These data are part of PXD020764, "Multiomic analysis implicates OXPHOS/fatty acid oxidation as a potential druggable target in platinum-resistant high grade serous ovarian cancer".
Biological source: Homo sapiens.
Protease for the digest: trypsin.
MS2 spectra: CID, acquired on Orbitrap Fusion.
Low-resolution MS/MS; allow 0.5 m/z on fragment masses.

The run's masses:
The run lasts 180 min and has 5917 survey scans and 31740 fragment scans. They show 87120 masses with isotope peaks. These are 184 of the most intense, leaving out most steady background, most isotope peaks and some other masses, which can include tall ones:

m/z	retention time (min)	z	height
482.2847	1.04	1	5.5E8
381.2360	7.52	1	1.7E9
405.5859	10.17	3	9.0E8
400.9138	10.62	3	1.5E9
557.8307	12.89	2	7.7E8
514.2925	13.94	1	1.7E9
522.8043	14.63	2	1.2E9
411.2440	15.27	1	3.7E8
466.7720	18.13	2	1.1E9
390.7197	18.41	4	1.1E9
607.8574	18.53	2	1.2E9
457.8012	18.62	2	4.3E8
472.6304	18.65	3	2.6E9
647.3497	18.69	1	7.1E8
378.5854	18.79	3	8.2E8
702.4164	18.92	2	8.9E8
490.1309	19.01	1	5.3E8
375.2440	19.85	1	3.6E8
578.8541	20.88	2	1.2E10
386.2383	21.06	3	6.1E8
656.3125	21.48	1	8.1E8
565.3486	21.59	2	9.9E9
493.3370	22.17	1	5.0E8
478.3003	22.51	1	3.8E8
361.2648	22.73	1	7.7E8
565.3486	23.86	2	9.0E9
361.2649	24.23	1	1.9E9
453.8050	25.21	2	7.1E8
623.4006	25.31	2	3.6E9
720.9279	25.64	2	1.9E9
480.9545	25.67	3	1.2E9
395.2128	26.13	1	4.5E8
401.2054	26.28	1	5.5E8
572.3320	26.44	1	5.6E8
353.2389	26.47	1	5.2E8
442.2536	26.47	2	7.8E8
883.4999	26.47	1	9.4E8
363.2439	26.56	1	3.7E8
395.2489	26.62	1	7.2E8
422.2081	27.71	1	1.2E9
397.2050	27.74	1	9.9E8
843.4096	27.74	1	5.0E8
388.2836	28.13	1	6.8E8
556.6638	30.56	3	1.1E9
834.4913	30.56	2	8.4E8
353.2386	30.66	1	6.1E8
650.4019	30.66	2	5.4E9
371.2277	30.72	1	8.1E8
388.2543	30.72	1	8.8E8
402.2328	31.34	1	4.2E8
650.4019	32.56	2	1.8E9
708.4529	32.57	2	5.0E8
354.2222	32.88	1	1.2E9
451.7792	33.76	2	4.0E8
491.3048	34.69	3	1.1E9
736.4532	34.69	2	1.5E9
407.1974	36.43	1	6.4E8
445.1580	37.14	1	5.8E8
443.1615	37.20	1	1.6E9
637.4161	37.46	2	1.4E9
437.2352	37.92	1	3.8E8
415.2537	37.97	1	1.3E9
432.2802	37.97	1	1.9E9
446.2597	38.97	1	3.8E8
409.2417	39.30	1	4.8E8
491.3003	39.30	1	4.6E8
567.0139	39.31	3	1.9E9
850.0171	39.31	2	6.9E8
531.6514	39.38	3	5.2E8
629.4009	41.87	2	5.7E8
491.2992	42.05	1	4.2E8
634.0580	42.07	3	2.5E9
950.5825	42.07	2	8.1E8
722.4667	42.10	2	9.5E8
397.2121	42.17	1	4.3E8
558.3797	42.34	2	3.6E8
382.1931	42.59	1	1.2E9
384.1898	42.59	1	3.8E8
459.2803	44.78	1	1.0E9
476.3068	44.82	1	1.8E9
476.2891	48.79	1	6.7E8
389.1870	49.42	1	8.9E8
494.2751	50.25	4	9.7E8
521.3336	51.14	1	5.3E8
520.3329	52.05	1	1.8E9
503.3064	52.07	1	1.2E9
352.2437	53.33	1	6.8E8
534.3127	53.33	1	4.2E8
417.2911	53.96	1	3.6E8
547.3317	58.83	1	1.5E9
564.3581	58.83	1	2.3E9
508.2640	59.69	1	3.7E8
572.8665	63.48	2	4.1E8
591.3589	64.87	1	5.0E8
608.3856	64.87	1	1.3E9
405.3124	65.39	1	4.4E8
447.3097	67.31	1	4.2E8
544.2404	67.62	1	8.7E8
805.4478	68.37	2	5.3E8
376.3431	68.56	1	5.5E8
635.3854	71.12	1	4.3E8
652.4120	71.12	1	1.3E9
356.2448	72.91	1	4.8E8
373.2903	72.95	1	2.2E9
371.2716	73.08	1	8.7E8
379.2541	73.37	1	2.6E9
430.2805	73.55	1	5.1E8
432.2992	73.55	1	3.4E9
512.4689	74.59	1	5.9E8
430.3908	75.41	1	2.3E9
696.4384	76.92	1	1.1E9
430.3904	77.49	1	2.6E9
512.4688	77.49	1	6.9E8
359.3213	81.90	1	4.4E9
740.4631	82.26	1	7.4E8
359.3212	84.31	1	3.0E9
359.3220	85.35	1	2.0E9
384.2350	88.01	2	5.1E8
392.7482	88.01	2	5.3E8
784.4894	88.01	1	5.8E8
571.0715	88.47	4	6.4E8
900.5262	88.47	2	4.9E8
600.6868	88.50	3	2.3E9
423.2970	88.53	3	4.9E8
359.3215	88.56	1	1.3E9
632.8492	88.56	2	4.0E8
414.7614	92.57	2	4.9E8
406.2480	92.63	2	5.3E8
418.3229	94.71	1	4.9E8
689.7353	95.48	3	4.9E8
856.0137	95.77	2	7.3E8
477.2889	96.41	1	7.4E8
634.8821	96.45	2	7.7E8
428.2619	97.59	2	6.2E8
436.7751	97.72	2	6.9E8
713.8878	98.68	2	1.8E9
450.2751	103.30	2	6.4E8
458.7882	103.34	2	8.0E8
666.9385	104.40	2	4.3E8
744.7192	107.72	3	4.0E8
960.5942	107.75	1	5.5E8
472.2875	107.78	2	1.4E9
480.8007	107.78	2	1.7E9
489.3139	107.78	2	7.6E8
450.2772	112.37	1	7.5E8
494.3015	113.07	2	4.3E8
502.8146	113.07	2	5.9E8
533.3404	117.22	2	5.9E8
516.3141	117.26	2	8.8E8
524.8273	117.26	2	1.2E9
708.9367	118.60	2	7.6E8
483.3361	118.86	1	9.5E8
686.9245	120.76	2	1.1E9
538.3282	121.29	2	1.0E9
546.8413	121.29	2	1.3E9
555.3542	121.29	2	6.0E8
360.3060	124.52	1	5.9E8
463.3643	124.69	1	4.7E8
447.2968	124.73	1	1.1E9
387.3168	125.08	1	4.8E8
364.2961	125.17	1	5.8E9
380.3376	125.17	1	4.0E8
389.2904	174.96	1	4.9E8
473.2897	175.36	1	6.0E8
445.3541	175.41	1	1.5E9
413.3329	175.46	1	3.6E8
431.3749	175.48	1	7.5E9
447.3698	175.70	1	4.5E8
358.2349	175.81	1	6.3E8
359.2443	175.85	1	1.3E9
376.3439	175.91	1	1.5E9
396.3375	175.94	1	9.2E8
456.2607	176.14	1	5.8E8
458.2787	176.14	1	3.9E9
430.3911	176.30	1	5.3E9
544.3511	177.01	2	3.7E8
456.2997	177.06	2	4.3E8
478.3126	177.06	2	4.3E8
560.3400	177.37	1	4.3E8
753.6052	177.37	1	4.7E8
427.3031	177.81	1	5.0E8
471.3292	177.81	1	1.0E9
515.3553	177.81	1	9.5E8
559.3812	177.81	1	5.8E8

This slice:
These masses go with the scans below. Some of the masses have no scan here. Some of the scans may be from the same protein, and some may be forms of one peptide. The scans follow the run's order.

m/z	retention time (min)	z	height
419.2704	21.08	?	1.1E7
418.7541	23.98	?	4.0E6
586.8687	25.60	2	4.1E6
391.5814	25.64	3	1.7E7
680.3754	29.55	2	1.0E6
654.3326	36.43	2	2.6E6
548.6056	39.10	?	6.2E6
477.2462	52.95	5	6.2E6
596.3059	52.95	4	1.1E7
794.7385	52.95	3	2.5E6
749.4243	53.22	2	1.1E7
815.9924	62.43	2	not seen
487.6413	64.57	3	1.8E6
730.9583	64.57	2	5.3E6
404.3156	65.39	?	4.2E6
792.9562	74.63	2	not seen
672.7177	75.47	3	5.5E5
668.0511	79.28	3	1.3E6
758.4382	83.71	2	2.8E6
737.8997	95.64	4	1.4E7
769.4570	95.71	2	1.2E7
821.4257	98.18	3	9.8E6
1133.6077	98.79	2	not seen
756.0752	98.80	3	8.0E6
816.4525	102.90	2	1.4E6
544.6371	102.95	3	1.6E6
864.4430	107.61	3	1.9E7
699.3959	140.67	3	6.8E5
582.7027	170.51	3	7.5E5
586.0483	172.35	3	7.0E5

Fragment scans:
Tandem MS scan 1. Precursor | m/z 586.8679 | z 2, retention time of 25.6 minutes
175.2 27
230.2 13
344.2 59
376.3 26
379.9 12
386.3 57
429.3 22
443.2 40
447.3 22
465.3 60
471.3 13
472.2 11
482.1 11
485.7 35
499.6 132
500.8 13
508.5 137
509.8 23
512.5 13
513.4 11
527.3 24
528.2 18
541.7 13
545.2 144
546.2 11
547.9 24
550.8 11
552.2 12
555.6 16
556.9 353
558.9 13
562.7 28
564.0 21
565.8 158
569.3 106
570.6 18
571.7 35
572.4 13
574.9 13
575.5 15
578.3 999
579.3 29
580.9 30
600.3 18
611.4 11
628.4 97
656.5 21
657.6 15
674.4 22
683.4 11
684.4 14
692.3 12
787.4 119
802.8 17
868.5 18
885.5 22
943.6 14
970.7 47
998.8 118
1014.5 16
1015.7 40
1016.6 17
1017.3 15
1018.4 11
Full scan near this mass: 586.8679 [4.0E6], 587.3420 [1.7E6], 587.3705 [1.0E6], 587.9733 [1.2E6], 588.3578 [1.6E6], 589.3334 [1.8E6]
Possible sequences: {"[TMT6plex]-RLESK[Acetyl]IR": "90%"}
From: Keratin, type I cytoskeletal 18 (KRT18, P05783) (or a close relative)
Fragment matches: 175.2 [y1], 386.3 [b1], 499.6 [b2], 527.3 [y4-H2O], 545.2 [y4], 546.2 [y4 isotope], 578.3 [prec-H2O 2+], 628.4 [b3], 656.5 [y5-H2O], 674.4 [y5], 787.4 [y6], 885.5 [b5], 970.7 [a6], 998.8 [b6]

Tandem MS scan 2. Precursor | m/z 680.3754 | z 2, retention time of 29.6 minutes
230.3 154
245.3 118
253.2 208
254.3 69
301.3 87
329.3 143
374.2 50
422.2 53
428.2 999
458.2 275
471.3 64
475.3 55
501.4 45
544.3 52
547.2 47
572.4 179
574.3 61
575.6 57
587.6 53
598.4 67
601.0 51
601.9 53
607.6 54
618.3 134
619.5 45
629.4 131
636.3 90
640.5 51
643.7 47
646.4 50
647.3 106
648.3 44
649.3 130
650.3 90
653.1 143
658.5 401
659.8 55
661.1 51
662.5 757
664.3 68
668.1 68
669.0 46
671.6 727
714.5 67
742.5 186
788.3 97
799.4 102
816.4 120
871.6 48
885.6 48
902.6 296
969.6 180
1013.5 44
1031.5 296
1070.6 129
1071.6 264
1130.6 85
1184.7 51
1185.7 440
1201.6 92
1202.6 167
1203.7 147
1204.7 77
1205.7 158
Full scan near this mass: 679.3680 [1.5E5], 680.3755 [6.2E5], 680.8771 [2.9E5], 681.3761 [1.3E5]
Possible sequences: {"[TMT6plex]-VENGLGK[Acetyl]TDR": "99%"}
From: Tyrosine-protein kinase BAZ1B (BAZ1B, Q9UIG0)
Fragment matches: 301.3 [a1], 329.3 [b1], 374.2 [y3-NH3], 458.2 [b2], 572.4 [b3], 618.3 [y5], 619.5 [y5 isotope], 629.4 [b4], 671.6 [prec-H2O 2+], 742.5 [b5], 799.4 [b6], 902.6 [y8], 969.6 [b7], 1013.5 [y9-H2O], 1031.5 [y9], 1070.6 [b8], 1185.7 [b9]

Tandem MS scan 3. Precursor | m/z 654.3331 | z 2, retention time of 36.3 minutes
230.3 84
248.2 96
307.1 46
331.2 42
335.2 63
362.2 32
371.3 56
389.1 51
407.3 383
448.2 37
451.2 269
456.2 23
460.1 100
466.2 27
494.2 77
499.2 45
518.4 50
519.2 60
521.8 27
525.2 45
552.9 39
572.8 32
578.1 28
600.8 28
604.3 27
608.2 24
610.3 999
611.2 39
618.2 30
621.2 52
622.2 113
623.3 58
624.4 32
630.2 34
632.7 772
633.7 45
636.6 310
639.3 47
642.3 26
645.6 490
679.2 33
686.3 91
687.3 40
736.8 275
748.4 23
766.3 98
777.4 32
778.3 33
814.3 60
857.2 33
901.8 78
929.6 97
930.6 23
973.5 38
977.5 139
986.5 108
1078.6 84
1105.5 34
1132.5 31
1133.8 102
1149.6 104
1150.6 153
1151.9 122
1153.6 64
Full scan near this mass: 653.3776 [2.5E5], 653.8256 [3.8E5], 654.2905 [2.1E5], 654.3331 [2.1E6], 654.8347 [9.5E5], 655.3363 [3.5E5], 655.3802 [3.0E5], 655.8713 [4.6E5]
Possible sequences: {"[TMT6plex]-TYQGSYGFR": "99%"}
From: Cellular tumor antigen p53 (TP53, P04637)
Fragment matches: 331.2 [b1], 362.2 [y3-NH3], 466.2 [a2], 494.2 [b2], 525.2 [y4-NH3], 604.3 [b3-H2O], 622.2 [b3], 623.3 [b3 isotope], 645.6 [prec-H2O 2+], 686.3 [y6], 687.3 [y6 isotope], 748.4 [b5-H2O], 766.3 [b5], 814.3 [y7], 929.6 [b6], 930.6 [b6 isotope], 977.5 [y8], 986.5 [b7], 1105.5 [a8]

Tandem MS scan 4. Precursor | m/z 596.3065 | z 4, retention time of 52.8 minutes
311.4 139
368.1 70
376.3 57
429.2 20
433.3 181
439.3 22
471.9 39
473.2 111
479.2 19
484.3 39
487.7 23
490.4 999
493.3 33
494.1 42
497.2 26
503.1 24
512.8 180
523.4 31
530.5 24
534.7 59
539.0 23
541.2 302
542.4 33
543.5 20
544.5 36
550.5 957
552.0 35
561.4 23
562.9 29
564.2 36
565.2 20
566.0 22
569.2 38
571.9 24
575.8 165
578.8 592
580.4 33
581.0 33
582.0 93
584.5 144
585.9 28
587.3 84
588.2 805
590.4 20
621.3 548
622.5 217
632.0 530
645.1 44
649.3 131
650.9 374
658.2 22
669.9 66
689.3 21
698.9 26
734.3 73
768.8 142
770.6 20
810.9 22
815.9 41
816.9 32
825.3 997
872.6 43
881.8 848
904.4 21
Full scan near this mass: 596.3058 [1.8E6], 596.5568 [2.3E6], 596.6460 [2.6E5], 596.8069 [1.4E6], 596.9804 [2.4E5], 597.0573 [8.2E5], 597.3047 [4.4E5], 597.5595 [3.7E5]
Possible sequences: {"[TMT6plex]-ELMTHHVHTYGLIMGGSNR": "99%"}
From: ATP-dependent RNA helicase DDX18 (DDX18, Q9NVP1)
Fragment matches: 311.4 [y6 2+], 376.3 [y3], 433.3 [y4], 473.2 [y5-NH3], 490.4 [y5], 512.8 [b11 3+], 550.5 [b12 3+], 575.8 [y11-H2O 2+], 621.3 [y6], 649.3 [b9-H2O 2+], 650.9 [b15 3+], 734.3 [y7], 768.8 [b11 2+], 825.3 [b12 2+], 881.8 [b13 2+], 904.4 [y9]

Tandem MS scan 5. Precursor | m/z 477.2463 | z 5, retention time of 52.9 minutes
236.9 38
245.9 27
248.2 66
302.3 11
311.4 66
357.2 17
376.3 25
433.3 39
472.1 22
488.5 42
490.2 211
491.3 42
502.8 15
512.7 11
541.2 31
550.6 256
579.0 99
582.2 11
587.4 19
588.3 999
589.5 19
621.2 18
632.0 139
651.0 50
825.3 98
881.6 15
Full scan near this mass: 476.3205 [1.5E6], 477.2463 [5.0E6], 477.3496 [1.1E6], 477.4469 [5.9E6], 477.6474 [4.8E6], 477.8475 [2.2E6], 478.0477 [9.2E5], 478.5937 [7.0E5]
Same neutral mass as scan 4, at another charge and at about the same time. Shared peaks include scan 4's b12 2+, b12 3+, y3, y4, y5 and y6 2+.
Possible sequences: {"[TMT6plex]-ELMTHHVHTYGLIMGGSNR": "90%"}
From: ATP-dependent RNA helicase DDX18 (DDX18, Q9NVP1)
Fragment matches: 245.9 [y5 2+], 311.4 [y6 2+], 376.3 [y3], 433.3 [y4], 490.2 [y5], 491.3 [y5 isotope], 550.6 [b12 3+], 588.3 [b13 3+], 632.0 [b14 3+ or y17-H2O 3+], 825.3 [b12 2+]

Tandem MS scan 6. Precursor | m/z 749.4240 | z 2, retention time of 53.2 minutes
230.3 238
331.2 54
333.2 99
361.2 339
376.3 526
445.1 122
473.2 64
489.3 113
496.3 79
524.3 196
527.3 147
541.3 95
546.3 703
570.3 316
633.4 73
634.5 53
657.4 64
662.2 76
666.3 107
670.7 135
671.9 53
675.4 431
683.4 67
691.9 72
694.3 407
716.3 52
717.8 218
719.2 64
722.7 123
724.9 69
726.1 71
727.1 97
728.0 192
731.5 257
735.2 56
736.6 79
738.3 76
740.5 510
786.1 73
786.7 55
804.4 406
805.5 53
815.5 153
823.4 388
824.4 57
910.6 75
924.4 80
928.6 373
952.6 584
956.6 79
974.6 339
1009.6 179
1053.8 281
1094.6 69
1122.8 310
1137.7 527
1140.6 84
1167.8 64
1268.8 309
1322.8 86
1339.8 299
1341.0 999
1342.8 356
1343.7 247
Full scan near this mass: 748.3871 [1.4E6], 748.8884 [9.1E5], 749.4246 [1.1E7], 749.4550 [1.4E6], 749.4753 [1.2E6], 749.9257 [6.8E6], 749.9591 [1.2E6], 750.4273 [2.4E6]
Possible sequences: {"[TMT6plex]-MYK[Acetyl]EEGLK[TMT6plex]": "99%"}
From: Solute carrier family 25 member 3 (SLC25A3, Q00325)
Fragment matches: 333.2 [a1], 361.2 [b1], 376.3 [y1], 489.3 [y2], 496.3 [a2], 524.3 [b2], 546.3 [y3], 657.4 [y4-H2O], 666.3 [a3], 675.4 [y4], 694.3 [b3], 740.5 [prec-H2O 2+], 804.4 [y5], 823.4 [b4], 824.4 [b4 isotope], 952.6 [b5], 956.6 [y6-H2O], 974.6 [y6], 1009.6 [b6], 1094.6 [a7], 1137.7 [y7]

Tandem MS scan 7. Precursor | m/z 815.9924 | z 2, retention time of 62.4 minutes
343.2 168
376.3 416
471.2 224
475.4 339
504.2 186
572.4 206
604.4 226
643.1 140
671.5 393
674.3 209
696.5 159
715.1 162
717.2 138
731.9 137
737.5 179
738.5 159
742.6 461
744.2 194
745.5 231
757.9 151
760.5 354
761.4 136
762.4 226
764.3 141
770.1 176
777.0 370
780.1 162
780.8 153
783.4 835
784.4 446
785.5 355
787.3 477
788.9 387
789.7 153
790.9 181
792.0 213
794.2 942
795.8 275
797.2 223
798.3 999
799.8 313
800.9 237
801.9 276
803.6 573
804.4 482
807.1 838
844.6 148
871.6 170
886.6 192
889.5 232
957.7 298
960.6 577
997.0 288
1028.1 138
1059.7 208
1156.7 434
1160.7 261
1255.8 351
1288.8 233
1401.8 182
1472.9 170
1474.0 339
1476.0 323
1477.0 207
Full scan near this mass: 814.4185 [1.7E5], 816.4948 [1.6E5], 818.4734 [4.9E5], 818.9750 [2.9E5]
Possible sequences: {"[TMT6plex]-SEEVAVLK[Acetyl]QK[TMT6plex]": "75%", "[TMT6plex]-ITVQASPTLDK[TMT6plex]": "5%", "another sequence or form": "20%"}
More than one peptide fits the precursor and some of the fragments.
From: Cyclin-H (CCNH, P51946), if the peptide is right
Fragment matches, assuming the first: 376.3 [y1], 504.2 [y2], 674.3 [b4 or y3], 745.5 [b5], 787.3 [y4], 807.1 [prec-H2O 2+], 844.6 [b6], 886.6 [y5], 957.7 [y6 or b7], 1255.8 [b9]

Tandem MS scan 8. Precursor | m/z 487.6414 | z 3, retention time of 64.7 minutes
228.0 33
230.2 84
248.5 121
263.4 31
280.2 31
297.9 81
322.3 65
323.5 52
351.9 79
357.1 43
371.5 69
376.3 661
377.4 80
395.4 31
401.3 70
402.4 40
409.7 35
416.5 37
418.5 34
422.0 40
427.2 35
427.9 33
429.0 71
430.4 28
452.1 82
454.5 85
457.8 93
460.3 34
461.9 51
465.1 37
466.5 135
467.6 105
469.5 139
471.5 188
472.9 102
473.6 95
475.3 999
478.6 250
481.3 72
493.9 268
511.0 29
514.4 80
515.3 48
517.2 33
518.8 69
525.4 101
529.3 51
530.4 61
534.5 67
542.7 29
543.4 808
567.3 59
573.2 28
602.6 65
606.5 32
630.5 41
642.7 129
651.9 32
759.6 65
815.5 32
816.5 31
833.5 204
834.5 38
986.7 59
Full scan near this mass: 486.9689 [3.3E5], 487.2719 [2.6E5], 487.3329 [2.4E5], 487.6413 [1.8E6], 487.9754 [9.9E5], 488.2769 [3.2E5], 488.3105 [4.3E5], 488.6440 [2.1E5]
Possible sequences: {"[TMT6plex]-LSLSEGK[Acetyl]VK[TMT6plex]": "99%"}
From: Cytokine-like nuclear factor N-PAC (GLYR1, Q49A26)
Fragment matches: 351.9 [y4 2+], 376.3 [y1], 377.4 [y1 isotope], 416.5 [y5 2+], 430.4 [b2], 475.3 [y2], 493.9 [b7 2+], 525.4 [b3-H2O], 543.4 [b3 or b8 2+], 630.5 [b4], 759.6 [b5], 986.7 [b7]

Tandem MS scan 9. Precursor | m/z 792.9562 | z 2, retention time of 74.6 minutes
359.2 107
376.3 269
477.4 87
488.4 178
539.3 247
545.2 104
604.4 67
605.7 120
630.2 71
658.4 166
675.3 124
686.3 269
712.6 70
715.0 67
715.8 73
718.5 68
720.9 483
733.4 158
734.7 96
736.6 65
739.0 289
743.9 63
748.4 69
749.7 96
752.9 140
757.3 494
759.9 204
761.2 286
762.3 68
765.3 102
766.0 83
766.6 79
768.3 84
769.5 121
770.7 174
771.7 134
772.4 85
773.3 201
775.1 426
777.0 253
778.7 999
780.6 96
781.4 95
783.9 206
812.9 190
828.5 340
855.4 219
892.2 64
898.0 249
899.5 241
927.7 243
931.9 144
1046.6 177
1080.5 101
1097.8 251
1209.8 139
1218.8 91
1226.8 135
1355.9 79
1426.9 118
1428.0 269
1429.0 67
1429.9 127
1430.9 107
Possible sequences: {"[TMT6plex]-EEGLK[Acetyl]AFYK[TMT6plex]": "99%"}
From: Solute carrier family 25 member 3 (SLC25A3, Q00325)
Fragment matches: 359.2 [b1], 376.3 [y1], 488.4 [b2], 539.3 [y2], 545.2 [b3], 658.4 [b4], 686.3 [y3], 757.3 [y4], 783.9 [prec-H2O 2+], 828.5 [b5], 899.5 [b6], 1046.6 [b7], 1097.8 [y7], 1226.8 [y8]

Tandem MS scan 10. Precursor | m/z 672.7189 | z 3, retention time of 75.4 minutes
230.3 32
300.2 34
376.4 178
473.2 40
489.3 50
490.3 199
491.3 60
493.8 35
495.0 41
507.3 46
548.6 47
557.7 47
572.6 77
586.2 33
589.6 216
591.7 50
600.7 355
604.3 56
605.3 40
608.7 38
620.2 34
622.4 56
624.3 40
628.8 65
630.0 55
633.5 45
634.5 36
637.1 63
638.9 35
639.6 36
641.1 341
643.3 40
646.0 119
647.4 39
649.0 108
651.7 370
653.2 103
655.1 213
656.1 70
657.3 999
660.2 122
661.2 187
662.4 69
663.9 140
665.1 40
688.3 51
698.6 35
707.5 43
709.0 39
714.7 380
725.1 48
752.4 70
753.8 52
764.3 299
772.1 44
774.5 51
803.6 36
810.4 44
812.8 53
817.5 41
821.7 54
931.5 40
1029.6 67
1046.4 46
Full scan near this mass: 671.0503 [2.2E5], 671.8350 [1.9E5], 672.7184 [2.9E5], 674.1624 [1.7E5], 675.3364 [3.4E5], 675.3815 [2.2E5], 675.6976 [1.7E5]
Possible sequences: {"[TMT6plex]-EVQTNDLK[Acetyl]EVVNK[TMT6plex]": "65%", "another sequence or form": "35%"}
From: Small ribosomal subunit protein eS1 (RPS3A, P61247), if the peptide is right
Fragment matches: 376.4 [y1], 490.3 [y2], 491.3 [y2 isotope], 589.6 [y3], 600.7 [b8 2+], 714.7 [b10 2+], 764.3 [b11 2+], 817.5 [y5], 1029.6 [b7]

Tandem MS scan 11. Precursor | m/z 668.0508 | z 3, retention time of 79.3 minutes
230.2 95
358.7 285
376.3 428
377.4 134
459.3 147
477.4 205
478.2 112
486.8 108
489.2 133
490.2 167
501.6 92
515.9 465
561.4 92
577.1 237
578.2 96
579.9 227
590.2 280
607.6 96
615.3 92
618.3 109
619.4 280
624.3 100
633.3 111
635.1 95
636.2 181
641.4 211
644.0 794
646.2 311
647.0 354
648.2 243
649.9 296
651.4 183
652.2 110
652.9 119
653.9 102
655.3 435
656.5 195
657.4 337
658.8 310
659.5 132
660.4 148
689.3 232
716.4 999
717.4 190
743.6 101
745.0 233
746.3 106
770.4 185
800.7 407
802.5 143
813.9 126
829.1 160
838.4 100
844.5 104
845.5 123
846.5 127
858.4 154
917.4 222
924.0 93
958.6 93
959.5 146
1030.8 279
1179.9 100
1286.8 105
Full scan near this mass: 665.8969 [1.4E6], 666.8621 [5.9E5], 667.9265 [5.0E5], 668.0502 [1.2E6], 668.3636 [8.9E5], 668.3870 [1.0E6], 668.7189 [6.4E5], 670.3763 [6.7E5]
Possible sequences: {"[TMT6plex]-QLK[Acetyl]EFIQQPENK[TMT6plex]": "99%"}
From: Serine/threonine-protein kinase SMG1 (SMG1, Q96Q15)
Fragment matches: 376.3 [y1], 377.4 [y1 isotope], 459.3 [b5 2+], 486.8 [y6 2+], 490.2 [y2], 515.9 [b6 2+], 579.9 [b7 2+], 619.4 [y3], 635.1 [b8-H2O 2+], 641.4 [b3], 644.0 [b8 2+], 716.4 [y4], 717.4 [y4 isotope], 770.4 [b4], 813.9 [b11 2+ or y11-H2O 2+], 844.5 [y5], 917.4 [b5], 1030.8 [b6], 1286.8 [b8]

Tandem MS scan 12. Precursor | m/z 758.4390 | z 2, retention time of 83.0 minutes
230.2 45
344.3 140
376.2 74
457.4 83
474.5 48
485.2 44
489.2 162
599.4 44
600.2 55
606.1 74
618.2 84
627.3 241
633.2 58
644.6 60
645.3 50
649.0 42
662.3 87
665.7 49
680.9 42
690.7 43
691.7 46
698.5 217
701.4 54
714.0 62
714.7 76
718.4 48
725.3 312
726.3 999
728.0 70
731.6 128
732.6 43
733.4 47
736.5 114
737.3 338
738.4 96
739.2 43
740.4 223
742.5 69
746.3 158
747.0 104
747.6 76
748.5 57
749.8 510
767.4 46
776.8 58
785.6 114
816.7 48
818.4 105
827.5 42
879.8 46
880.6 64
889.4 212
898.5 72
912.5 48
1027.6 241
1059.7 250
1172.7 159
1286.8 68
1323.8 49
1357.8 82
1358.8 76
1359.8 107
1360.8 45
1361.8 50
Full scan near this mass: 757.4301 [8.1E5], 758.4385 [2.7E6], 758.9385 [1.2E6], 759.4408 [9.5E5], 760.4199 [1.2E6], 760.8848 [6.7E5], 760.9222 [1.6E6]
Possible sequences: {"[TMT6plex]-NLK[Acetyl]ASLENSLR": "99%"}
From: Keratin, type I cytoskeletal 18 (KRT18, P05783) (or a close relative)
Fragment matches: 344.3 [b1], 457.4 [b2], 489.2 [y4], 599.4 [a3], 600.2 [y5-H2O], 618.2 [y5], 627.3 [b3], 698.5 [b4], 731.6 [y6], 732.6 [y6 isotope], 749.8 [prec-H2O 2+], 767.4 [b5-H2O], 785.6 [b5], 818.4 [y7], 880.6 [b6-H2O], 889.4 [y8], 898.5 [b6], 1027.6 [b7], 1059.7 [y9], 1172.7 [y10], 1323.8 [b10-H2O]

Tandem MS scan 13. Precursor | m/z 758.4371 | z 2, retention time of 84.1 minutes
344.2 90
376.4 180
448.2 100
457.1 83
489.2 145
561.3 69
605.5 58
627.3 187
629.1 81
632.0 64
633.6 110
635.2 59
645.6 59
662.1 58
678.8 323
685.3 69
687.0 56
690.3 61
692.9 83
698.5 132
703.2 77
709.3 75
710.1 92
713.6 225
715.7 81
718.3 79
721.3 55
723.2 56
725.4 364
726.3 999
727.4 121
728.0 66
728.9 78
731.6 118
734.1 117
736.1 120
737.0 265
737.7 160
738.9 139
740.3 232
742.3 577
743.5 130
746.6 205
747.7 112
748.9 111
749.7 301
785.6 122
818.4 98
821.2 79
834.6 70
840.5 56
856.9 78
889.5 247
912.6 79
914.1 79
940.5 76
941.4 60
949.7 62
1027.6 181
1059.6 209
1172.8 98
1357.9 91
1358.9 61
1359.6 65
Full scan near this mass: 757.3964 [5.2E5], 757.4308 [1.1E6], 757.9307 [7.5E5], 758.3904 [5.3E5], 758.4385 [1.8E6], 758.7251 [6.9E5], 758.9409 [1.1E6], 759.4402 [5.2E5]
Same precursor as scan 12. The peaks in common include that scan's b5, b7, y4, y6, y7, y8, y9 and y10.
Possible sequences: {"[TMT6plex]-NLK[Acetyl]ASLENSLR": "99%"}
From: Keratin, type I cytoskeletal 18 (KRT18, P05783) (or a close relative)
Fragment matches: 344.2 [b1], 489.2 [y4], 627.3 [b3], 698.5 [b4], 731.6 [y6], 749.7 [prec-H2O 2+], 785.6 [b5], 818.4 [y7], 889.5 [y8], 1027.6 [b7], 1059.6 [y9], 1172.8 [y10]

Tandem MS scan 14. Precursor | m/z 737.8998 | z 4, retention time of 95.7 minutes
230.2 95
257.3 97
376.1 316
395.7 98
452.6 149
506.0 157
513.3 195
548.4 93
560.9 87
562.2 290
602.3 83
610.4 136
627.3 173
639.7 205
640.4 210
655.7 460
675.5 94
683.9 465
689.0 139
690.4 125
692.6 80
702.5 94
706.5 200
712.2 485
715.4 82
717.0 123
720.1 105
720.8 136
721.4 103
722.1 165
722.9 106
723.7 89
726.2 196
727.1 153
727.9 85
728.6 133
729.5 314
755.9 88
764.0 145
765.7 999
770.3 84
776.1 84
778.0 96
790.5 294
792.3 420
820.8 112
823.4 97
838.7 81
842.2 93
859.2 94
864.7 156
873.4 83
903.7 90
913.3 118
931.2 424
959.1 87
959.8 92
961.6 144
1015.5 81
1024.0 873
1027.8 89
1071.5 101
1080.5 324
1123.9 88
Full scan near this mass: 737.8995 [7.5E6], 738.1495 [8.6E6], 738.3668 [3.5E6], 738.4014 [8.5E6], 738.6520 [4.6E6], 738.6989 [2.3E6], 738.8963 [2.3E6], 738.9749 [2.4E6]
Possible sequences: {"[TMT6plex]-K[TMT6plex]YPYLWLC[Carbamidomethyl]YNGEIYNHK[TMT6plex]": "99%"}
From: Asparagine synthetase [glutamine-hydrolyzing] (ASNS, P08243)
Fragment matches: 257.3 [y2 2+], 376.1 [y1], 506.0 [b4 2+], 513.3 [y2], 562.2 [b5 2+], 602.3 [y8 2+], 627.3 [y3], 655.7 [b6 2+], 683.9 [y9 2+], 712.2 [b7 2+], 764.0 [y10 2+], 790.5 [y4], 792.3 [b8 2+], 873.4 [b9 2+], 913.3 [y12 2+], 959.1 [b11 2+], 1024.0 [b12 2+], 1080.5 [b13 2+]

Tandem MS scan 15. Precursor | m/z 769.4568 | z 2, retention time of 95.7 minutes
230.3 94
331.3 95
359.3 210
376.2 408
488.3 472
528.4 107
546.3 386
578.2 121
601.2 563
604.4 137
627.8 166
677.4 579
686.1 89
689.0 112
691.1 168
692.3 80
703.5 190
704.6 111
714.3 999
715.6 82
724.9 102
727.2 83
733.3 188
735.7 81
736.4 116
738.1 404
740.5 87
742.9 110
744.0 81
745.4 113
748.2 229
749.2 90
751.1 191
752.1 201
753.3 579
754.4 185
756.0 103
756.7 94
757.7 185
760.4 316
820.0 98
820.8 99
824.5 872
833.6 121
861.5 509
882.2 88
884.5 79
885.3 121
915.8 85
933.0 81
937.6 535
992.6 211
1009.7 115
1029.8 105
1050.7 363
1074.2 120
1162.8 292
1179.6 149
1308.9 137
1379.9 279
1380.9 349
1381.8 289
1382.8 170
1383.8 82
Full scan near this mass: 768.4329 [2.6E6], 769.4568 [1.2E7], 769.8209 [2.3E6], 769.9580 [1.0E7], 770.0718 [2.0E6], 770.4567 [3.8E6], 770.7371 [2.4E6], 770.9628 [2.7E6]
Possible sequences: {"[TMT6plex]-EELLFMK[Acetyl]K[TMT6plex]": "99%"}
From: Keratin, type I cytoskeletal 18 (KRT18, P05783) (or a close relative)
Fragment matches: 331.3 [a1], 359.3 [b1 or y1-NH3], 376.2 [y1], 488.3 [b2], 528.4 [y2-H2O], 546.3 [y2], 601.2 [b3], 677.4 [y3], 714.3 [b4], 760.4 [prec-H2O 2+], 824.5 [y4], 861.5 [b5], 937.6 [y5], 992.6 [b6], 1050.7 [y6], 1162.8 [b7], 1179.6 [y7]

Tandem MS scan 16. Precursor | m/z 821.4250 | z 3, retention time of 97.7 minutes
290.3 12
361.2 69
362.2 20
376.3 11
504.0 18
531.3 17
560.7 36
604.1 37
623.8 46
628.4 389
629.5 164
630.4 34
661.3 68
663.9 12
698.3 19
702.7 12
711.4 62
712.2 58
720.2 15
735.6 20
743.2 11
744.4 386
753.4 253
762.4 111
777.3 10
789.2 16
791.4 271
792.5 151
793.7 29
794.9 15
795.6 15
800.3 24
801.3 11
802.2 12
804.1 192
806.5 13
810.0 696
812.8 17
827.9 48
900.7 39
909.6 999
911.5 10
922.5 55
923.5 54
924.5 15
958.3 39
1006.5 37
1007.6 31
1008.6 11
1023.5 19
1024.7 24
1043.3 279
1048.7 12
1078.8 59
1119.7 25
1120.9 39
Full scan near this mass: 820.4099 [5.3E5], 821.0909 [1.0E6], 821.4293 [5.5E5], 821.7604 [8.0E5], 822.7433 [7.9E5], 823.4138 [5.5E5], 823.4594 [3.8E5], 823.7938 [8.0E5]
Possible sequences: {"[TMT6plex]-M[Oxidation]TDAQMADFGAAAQYLRK[TMT6plex]": "45%", "[TMT6plex]-MTDAQM[Oxidation]ADFGAAAQYLRK[TMT6plex]": "5%", "another sequence or form": "50%"}
Localization is not certain.
From: Myosin-6 (MYH6, P13533), if the peptide is right
Fragment matches, assuming the first: 604.1 [y9 2+], 628.4 [b9 2+ or y3-NH3], 762.4 [y12-NH3 2+], 791.4 [y4-NH3], 909.6 [b15 2+], 1078.8 [y7]

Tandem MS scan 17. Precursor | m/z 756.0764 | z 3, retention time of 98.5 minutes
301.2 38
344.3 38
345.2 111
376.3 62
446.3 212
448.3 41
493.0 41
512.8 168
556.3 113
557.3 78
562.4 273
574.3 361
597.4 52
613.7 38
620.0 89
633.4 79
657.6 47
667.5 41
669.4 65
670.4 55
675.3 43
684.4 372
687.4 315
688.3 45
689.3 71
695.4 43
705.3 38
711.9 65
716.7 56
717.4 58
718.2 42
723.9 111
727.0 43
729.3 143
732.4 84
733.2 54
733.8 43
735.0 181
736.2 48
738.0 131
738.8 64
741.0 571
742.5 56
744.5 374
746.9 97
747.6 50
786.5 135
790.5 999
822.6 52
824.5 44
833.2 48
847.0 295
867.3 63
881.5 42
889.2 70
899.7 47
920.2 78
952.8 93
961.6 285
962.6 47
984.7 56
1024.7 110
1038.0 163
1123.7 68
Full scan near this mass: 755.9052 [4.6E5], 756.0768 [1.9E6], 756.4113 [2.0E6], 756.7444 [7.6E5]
Possible sequences: {"[TMT6plex]-APPVDDAEVDELVLQTK[Acetyl]R": "99%"}
From: Tyrosine-protein kinase BAZ1B (BAZ1B, Q9UIG0)
Fragment matches: 301.2 [b1], 344.3 [y5 2+], 345.2 [y2], 446.3 [y3], 512.8 [b8 2+], 556.3 [y4-H2O], 562.4 [b9 2+], 574.3 [y4], 620.0 [b10 2+], 669.4 [y5-H2O], 684.4 [b11 2+], 687.4 [y5], 688.3 [y5 isotope], 741.0 [b12 2+], 786.5 [y6], 790.5 [b13 2+], 824.5 [b6], 847.0 [b14 2+], 881.5 [y7-H2O], 899.7 [y7], 952.8 [b16-H2O 2+], 961.6 [b16 2+], 1024.7 [b8], 1038.0 [b17-NH3 2+ or b17-H2O 2+], 1123.7 [b9]

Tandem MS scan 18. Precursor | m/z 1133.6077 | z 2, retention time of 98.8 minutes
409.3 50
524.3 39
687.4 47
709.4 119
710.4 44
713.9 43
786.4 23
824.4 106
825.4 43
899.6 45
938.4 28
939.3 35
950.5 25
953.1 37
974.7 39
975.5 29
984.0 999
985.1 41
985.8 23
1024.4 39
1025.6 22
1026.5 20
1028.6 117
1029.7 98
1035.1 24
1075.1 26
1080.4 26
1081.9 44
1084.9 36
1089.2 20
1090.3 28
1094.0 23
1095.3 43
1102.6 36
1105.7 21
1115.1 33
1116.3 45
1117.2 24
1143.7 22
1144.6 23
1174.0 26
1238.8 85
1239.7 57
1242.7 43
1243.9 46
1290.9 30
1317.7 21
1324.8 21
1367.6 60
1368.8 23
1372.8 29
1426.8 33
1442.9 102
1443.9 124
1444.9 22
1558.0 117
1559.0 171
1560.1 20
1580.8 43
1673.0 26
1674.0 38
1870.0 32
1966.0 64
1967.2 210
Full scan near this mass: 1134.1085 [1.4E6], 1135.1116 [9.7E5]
Same neutral mass as scan 17, at another charge and at about the same time. Recurring here: scan 17's b6, b8, y5, y6 and y7.
Possible sequences: {"[TMT6plex]-APPVDDAEVDELVLQTK[Acetyl]R": "99%"}
From: Tyrosine-protein kinase BAZ1B (BAZ1B, Q9UIG0)
Fragment matches: 687.4 [y5], 709.4 [b5], 710.4 [b5 isotope], 786.4 [y6], 824.4 [b6], 825.4 [b6 isotope], 899.6 [y7], 984.0 [y17 2+], 1024.4 [b8], 1025.6 [b8 isotope], 1028.6 [y8], 1029.7 [y8 isotope], 1105.7 [b9-H2O], 1143.7 [y9], 1238.8 [b10], 1239.7 [b10 isotope], 1242.7 [y10], 1367.6 [b11], 1368.8 [b11 isotope], 1442.9 [y12], 1558.0 [y13], 1673.0 [y14], 1966.0 [y17]

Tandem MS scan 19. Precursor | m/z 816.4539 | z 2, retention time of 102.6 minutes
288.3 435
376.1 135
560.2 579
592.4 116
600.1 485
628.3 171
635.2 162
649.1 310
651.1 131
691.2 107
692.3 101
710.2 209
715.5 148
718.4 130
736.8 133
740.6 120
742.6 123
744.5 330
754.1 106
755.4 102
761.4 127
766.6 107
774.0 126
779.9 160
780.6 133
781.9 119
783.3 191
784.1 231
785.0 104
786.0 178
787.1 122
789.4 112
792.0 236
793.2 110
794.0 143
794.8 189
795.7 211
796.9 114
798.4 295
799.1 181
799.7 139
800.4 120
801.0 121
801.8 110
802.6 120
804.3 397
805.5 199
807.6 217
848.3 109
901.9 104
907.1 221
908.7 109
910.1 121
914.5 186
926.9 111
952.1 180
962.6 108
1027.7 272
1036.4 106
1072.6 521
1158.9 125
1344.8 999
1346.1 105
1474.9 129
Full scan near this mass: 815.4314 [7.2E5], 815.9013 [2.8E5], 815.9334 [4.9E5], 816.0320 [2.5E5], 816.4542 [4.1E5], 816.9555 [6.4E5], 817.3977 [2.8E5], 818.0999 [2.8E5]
Possible sequences: {"[TMT6plex]-SQDLAK[Acetyl]IMADIR": "99%"}
From: Keratin, type I cytoskeletal 18 (KRT18, P05783) (or a close relative)
Fragment matches: 288.3 [y2], 560.2 [b3], 718.4 [y6], 744.5 [b5], 807.6 [prec-H2O 2+], 914.5 [b6], 1027.7 [b7], 1072.6 [y9], 1344.8 [b10]

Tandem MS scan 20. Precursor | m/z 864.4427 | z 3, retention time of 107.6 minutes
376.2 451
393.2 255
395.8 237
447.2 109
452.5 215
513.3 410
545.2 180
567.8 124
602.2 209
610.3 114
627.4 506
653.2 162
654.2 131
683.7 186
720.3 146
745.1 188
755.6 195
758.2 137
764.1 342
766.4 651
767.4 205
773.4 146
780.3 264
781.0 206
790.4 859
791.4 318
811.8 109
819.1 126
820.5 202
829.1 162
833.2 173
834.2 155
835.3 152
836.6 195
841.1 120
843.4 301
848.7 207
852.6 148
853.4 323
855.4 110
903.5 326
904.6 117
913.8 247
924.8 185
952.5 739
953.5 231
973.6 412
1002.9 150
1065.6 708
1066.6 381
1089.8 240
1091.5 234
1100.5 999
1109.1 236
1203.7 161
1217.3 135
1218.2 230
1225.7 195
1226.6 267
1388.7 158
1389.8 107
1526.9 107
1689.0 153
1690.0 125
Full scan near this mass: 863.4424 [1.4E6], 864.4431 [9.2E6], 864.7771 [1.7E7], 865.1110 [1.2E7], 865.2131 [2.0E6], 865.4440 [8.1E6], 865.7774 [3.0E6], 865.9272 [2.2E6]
Against scan 14, this peptide measures about 357.26 Da lighter. Shared peaks include scan 14's y1, y2, y3, y4, y8 2+, y9 2+, y10 2+ and y12 2+. Moved by the same mass, divided by the ion's charge: that scan's b11 2+ to 780.3 (b10 2+ here).
Possible sequences: {"[TMT6plex]-YPYLWLC[Carbamidomethyl]YNGEIYNHK[TMT6plex]": "99%"}
From: Asparagine synthetase [glutamine-hydrolyzing] (ASNS, P08243)
Fragment matches: 376.2 [y1], 393.2 [b1], 395.8 [y4 2+], 452.5 [y5 2+], 513.3 [y2], 602.2 [y8 2+], 627.4 [y3], 653.2 [b3], 683.7 [y9 2+], 764.1 [y10 2+], 766.4 [b4], 767.4 [b4 isotope], 773.4 [y4-NH3], 780.3 [b10 2+], 790.4 [y4], 791.4 [y4 isotope], 820.5 [y11 2+], 903.5 [y5], 904.6 [y5 isotope], 913.8 [y12 2+], 952.5 [b5], 953.5 [b5 isotope], 1065.6 [b6], 1066.6 [b6 isotope], 1100.5 [y15 2+], 1203.7 [y8], 1225.7 [b7], 1388.7 [b8], 1389.8 [b8 isotope]

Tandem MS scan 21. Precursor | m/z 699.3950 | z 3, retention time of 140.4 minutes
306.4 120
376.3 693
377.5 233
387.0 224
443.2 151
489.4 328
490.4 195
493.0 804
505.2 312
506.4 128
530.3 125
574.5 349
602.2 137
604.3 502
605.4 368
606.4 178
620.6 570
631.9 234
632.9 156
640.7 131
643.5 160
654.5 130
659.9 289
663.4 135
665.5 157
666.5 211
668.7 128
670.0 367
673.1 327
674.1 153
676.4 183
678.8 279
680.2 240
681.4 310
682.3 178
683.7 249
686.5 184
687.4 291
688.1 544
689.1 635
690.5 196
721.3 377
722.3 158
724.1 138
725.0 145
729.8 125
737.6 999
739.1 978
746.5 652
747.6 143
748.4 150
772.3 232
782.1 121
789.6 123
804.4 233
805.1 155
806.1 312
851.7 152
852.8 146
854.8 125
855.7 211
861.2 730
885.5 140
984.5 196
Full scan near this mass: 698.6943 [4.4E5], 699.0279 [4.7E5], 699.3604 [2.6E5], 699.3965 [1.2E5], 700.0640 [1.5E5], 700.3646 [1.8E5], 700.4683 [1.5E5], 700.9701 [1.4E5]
Possible sequences: {"[TMT6plex]-GAMGIILVYDITDEK[TMT6plex]": "99%"}
From: Ras-related protein Rab-13 (RAB13, P51153)
Fragment matches: 376.3 [y1], 377.5 [y1 isotope], 443.2 [b7 2+], 489.4 [b3], 493.0 [b8 2+], 505.2 [y2], 574.5 [b9 2+], 620.6 [y3], 631.9 [b10 2+], 721.3 [y4], 722.3 [y4 isotope], 739.1 [b12 2+], 772.3 [b6], 804.4 [y12 2+], 861.2 [b14 2+], 885.5 [b7], 984.5 [b8]

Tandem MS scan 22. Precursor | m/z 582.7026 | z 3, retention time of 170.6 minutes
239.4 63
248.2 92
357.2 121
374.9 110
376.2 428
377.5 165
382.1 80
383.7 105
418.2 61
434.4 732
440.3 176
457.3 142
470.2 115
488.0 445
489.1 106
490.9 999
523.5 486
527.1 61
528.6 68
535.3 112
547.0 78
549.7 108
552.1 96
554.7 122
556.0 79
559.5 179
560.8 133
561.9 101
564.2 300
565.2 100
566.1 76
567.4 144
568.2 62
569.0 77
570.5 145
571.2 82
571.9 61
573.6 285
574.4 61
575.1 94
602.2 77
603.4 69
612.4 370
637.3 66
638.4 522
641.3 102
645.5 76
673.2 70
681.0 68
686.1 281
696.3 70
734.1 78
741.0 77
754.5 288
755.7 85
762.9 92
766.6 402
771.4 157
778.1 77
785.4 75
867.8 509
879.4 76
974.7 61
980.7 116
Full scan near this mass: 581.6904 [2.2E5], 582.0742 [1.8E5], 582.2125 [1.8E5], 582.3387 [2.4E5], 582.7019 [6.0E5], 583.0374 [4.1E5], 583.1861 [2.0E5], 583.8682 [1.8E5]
Possible sequences: {"[TMT6plex]-VGLAALIIQDFK[TMT6plex]": "99%"}
From: Probable arginine--tRNA ligase, mitochondrial (RARS2, Q5T160)
Fragment matches: 376.2 [y1], 434.4 [b7 2+], 440.3 [y5 2+], 490.9 [b8 2+], 523.5 [y2], 570.5 [b4], 612.4 [b10 2+], 638.4 [y3], 681.0 [y10 2+], 686.1 [b11 2+], 754.5 [b6], 755.7 [b6 isotope], 766.6 [y4], 974.7 [y6-H2O], 980.7 [b8]

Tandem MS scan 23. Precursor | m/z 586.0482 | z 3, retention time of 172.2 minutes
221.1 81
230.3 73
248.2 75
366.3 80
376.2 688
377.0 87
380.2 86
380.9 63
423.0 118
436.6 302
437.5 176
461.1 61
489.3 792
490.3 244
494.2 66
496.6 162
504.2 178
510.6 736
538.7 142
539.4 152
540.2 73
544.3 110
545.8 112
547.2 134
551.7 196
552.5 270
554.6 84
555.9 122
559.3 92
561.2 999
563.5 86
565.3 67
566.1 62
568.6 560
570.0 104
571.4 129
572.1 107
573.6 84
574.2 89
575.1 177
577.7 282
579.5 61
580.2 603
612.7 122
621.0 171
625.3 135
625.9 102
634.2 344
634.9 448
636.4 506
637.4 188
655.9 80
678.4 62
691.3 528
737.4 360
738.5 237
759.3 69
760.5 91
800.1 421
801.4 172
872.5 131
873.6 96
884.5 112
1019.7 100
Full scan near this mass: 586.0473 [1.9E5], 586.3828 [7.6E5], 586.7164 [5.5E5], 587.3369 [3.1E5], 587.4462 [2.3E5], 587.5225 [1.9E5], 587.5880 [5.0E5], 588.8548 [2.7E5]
Possible sequences: {"[TMT6plex]-RFLLLFTFLK[TMT6plex]": "99%"}
From: ATP-dependent RNA helicase DDX18 (DDX18, Q9NVP1)
Fragment matches: 376.2 [y1], 377.0 [y1 isotope], 380.2 [b4 2+], 436.6 [b5 2+], 489.3 [y2], 490.3 [y2 isotope], 510.6 [b6 2+], 555.9 [y7 2+], 561.2 [b7 2+], 580.2 [prec-H2O 3+], 612.7 [y8 2+], 634.2 [b8 2+], 636.4 [y3], 637.4 [y3 isotope], 691.3 [b9 2+], 737.4 [y4], 759.3 [b4], 872.5 [b5], 884.5 [y5], 1019.7 [b6]

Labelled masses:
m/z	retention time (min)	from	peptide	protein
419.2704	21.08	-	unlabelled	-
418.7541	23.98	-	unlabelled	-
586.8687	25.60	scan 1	[TMT6plex]-RLESK[Acetyl]IR	KRT18 (or a close relative)
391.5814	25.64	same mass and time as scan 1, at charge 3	[TMT6plex]-RLESK[Acetyl]IR	KRT18 (or a close relative)
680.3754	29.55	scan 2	[TMT6plex]-VENGLGK[Acetyl]TDR	BAZ1B
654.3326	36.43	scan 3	[TMT6plex]-TYQGSYGFR	TP53
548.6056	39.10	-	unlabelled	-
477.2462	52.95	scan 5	[TMT6plex]-ELMTHHVHTYGLIMGGSNR	DDX18
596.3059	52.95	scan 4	[TMT6plex]-ELMTHHVHTYGLIMGGSNR	DDX18
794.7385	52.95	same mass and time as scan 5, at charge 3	[TMT6plex]-ELMTHHVHTYGLIMGGSNR	DDX18
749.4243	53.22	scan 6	[TMT6plex]-MYK[Acetyl]EEGLK[TMT6plex]	SLC25A3
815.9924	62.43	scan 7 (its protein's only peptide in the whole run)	[TMT6plex]-SEEVAVLK[Acetyl]QK[TMT6plex] (uncertain)	CCNH, if the peptide is right (rests on one peptide)
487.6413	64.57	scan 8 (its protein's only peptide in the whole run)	[TMT6plex]-LSLSEGK[Acetyl]VK[TMT6plex]	GLYR1 (rests on one peptide)
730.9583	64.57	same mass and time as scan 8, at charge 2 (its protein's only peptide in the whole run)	[TMT6plex]-LSLSEGK[Acetyl]VK[TMT6plex]	GLYR1 (rests on one peptide)
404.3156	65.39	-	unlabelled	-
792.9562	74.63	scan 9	[TMT6plex]-EEGLK[Acetyl]AFYK[TMT6plex]	SLC25A3
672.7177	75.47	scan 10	[TMT6plex]-EVQTNDLK[Acetyl]EVVNK[TMT6plex] (uncertain)	RPS3A, if the peptide is right
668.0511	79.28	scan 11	[TMT6plex]-QLK[Acetyl]EFIQQPENK[TMT6plex]	SMG1
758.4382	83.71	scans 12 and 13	[TMT6plex]-NLK[Acetyl]ASLENSLR	KRT18 (or a close relative)
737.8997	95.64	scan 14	[TMT6plex]-K[TMT6plex]YPYLWLC[Carbamidomethyl]YNGEIYNHK[TMT6plex]	ASNS
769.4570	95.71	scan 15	[TMT6plex]-EELLFMK[Acetyl]K[TMT6plex]	KRT18 (or a close relative)
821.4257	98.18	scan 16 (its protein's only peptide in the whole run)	[TMT6plex]-M[Oxidation]TDAQMADFGAAAQYLRK[TMT6plex] (only a guess)	MYH6, if the peptide is right (rests on one peptide)
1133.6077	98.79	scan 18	[TMT6plex]-APPVDDAEVDELVLQTK[Acetyl]R	BAZ1B
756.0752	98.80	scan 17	[TMT6plex]-APPVDDAEVDELVLQTK[Acetyl]R	BAZ1B
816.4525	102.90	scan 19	[TMT6plex]-SQDLAK[Acetyl]IMADIR	KRT18 (or a close relative)
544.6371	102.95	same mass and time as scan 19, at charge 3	[TMT6plex]-SQDLAK[Acetyl]IMADIR	KRT18 (or a close relative)
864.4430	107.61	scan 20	[TMT6plex]-YPYLWLC[Carbamidomethyl]YNGEIYNHK[TMT6plex]	ASNS
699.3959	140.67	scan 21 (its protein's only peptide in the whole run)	[TMT6plex]-GAMGIILVYDITDEK[TMT6plex]	RAB13 (rests on one peptide)
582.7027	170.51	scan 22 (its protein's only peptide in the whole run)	[TMT6plex]-VGLAALIIQDFK[TMT6plex]	RARS2 (rests on one peptide)
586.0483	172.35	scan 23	[TMT6plex]-RFLLLFTFLK[TMT6plex]	DDX18

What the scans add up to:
- Scans 1, 12, 13, 15 and 19: 4 peptides of Keratin, type I cytoskeletal 18 (KRT18, P05783). These scans cover residues 107-113, 208-215, 242-253 and 315-325 of its 430 residues.
- Scans 2, 17 and 18: 2 peptides of Tyrosine-protein kinase BAZ1B (BAZ1B, Q9UIG0). These scans cover residues 811-820 and 1319-1336 of its 1483 residues.
- Scans 4, 5 and 23: 2 peptides of ATP-dependent RNA helicase DDX18 (DDX18, Q9NVP1). These scans cover residues 273-291 and 412-421 of its 670 residues.
- Scans 6 and 9: 2 peptides of Solute carrier family 25 member 3 (SLC25A3, Q00325). These scans cover residues 207-218 of its 362 residues.
- Scans 14 and 20: 2 peptides of Asparagine synthetase [glutamine-hydrolyzing] (ASNS, P08243). These scans cover residues 66-82 of its 561 residues.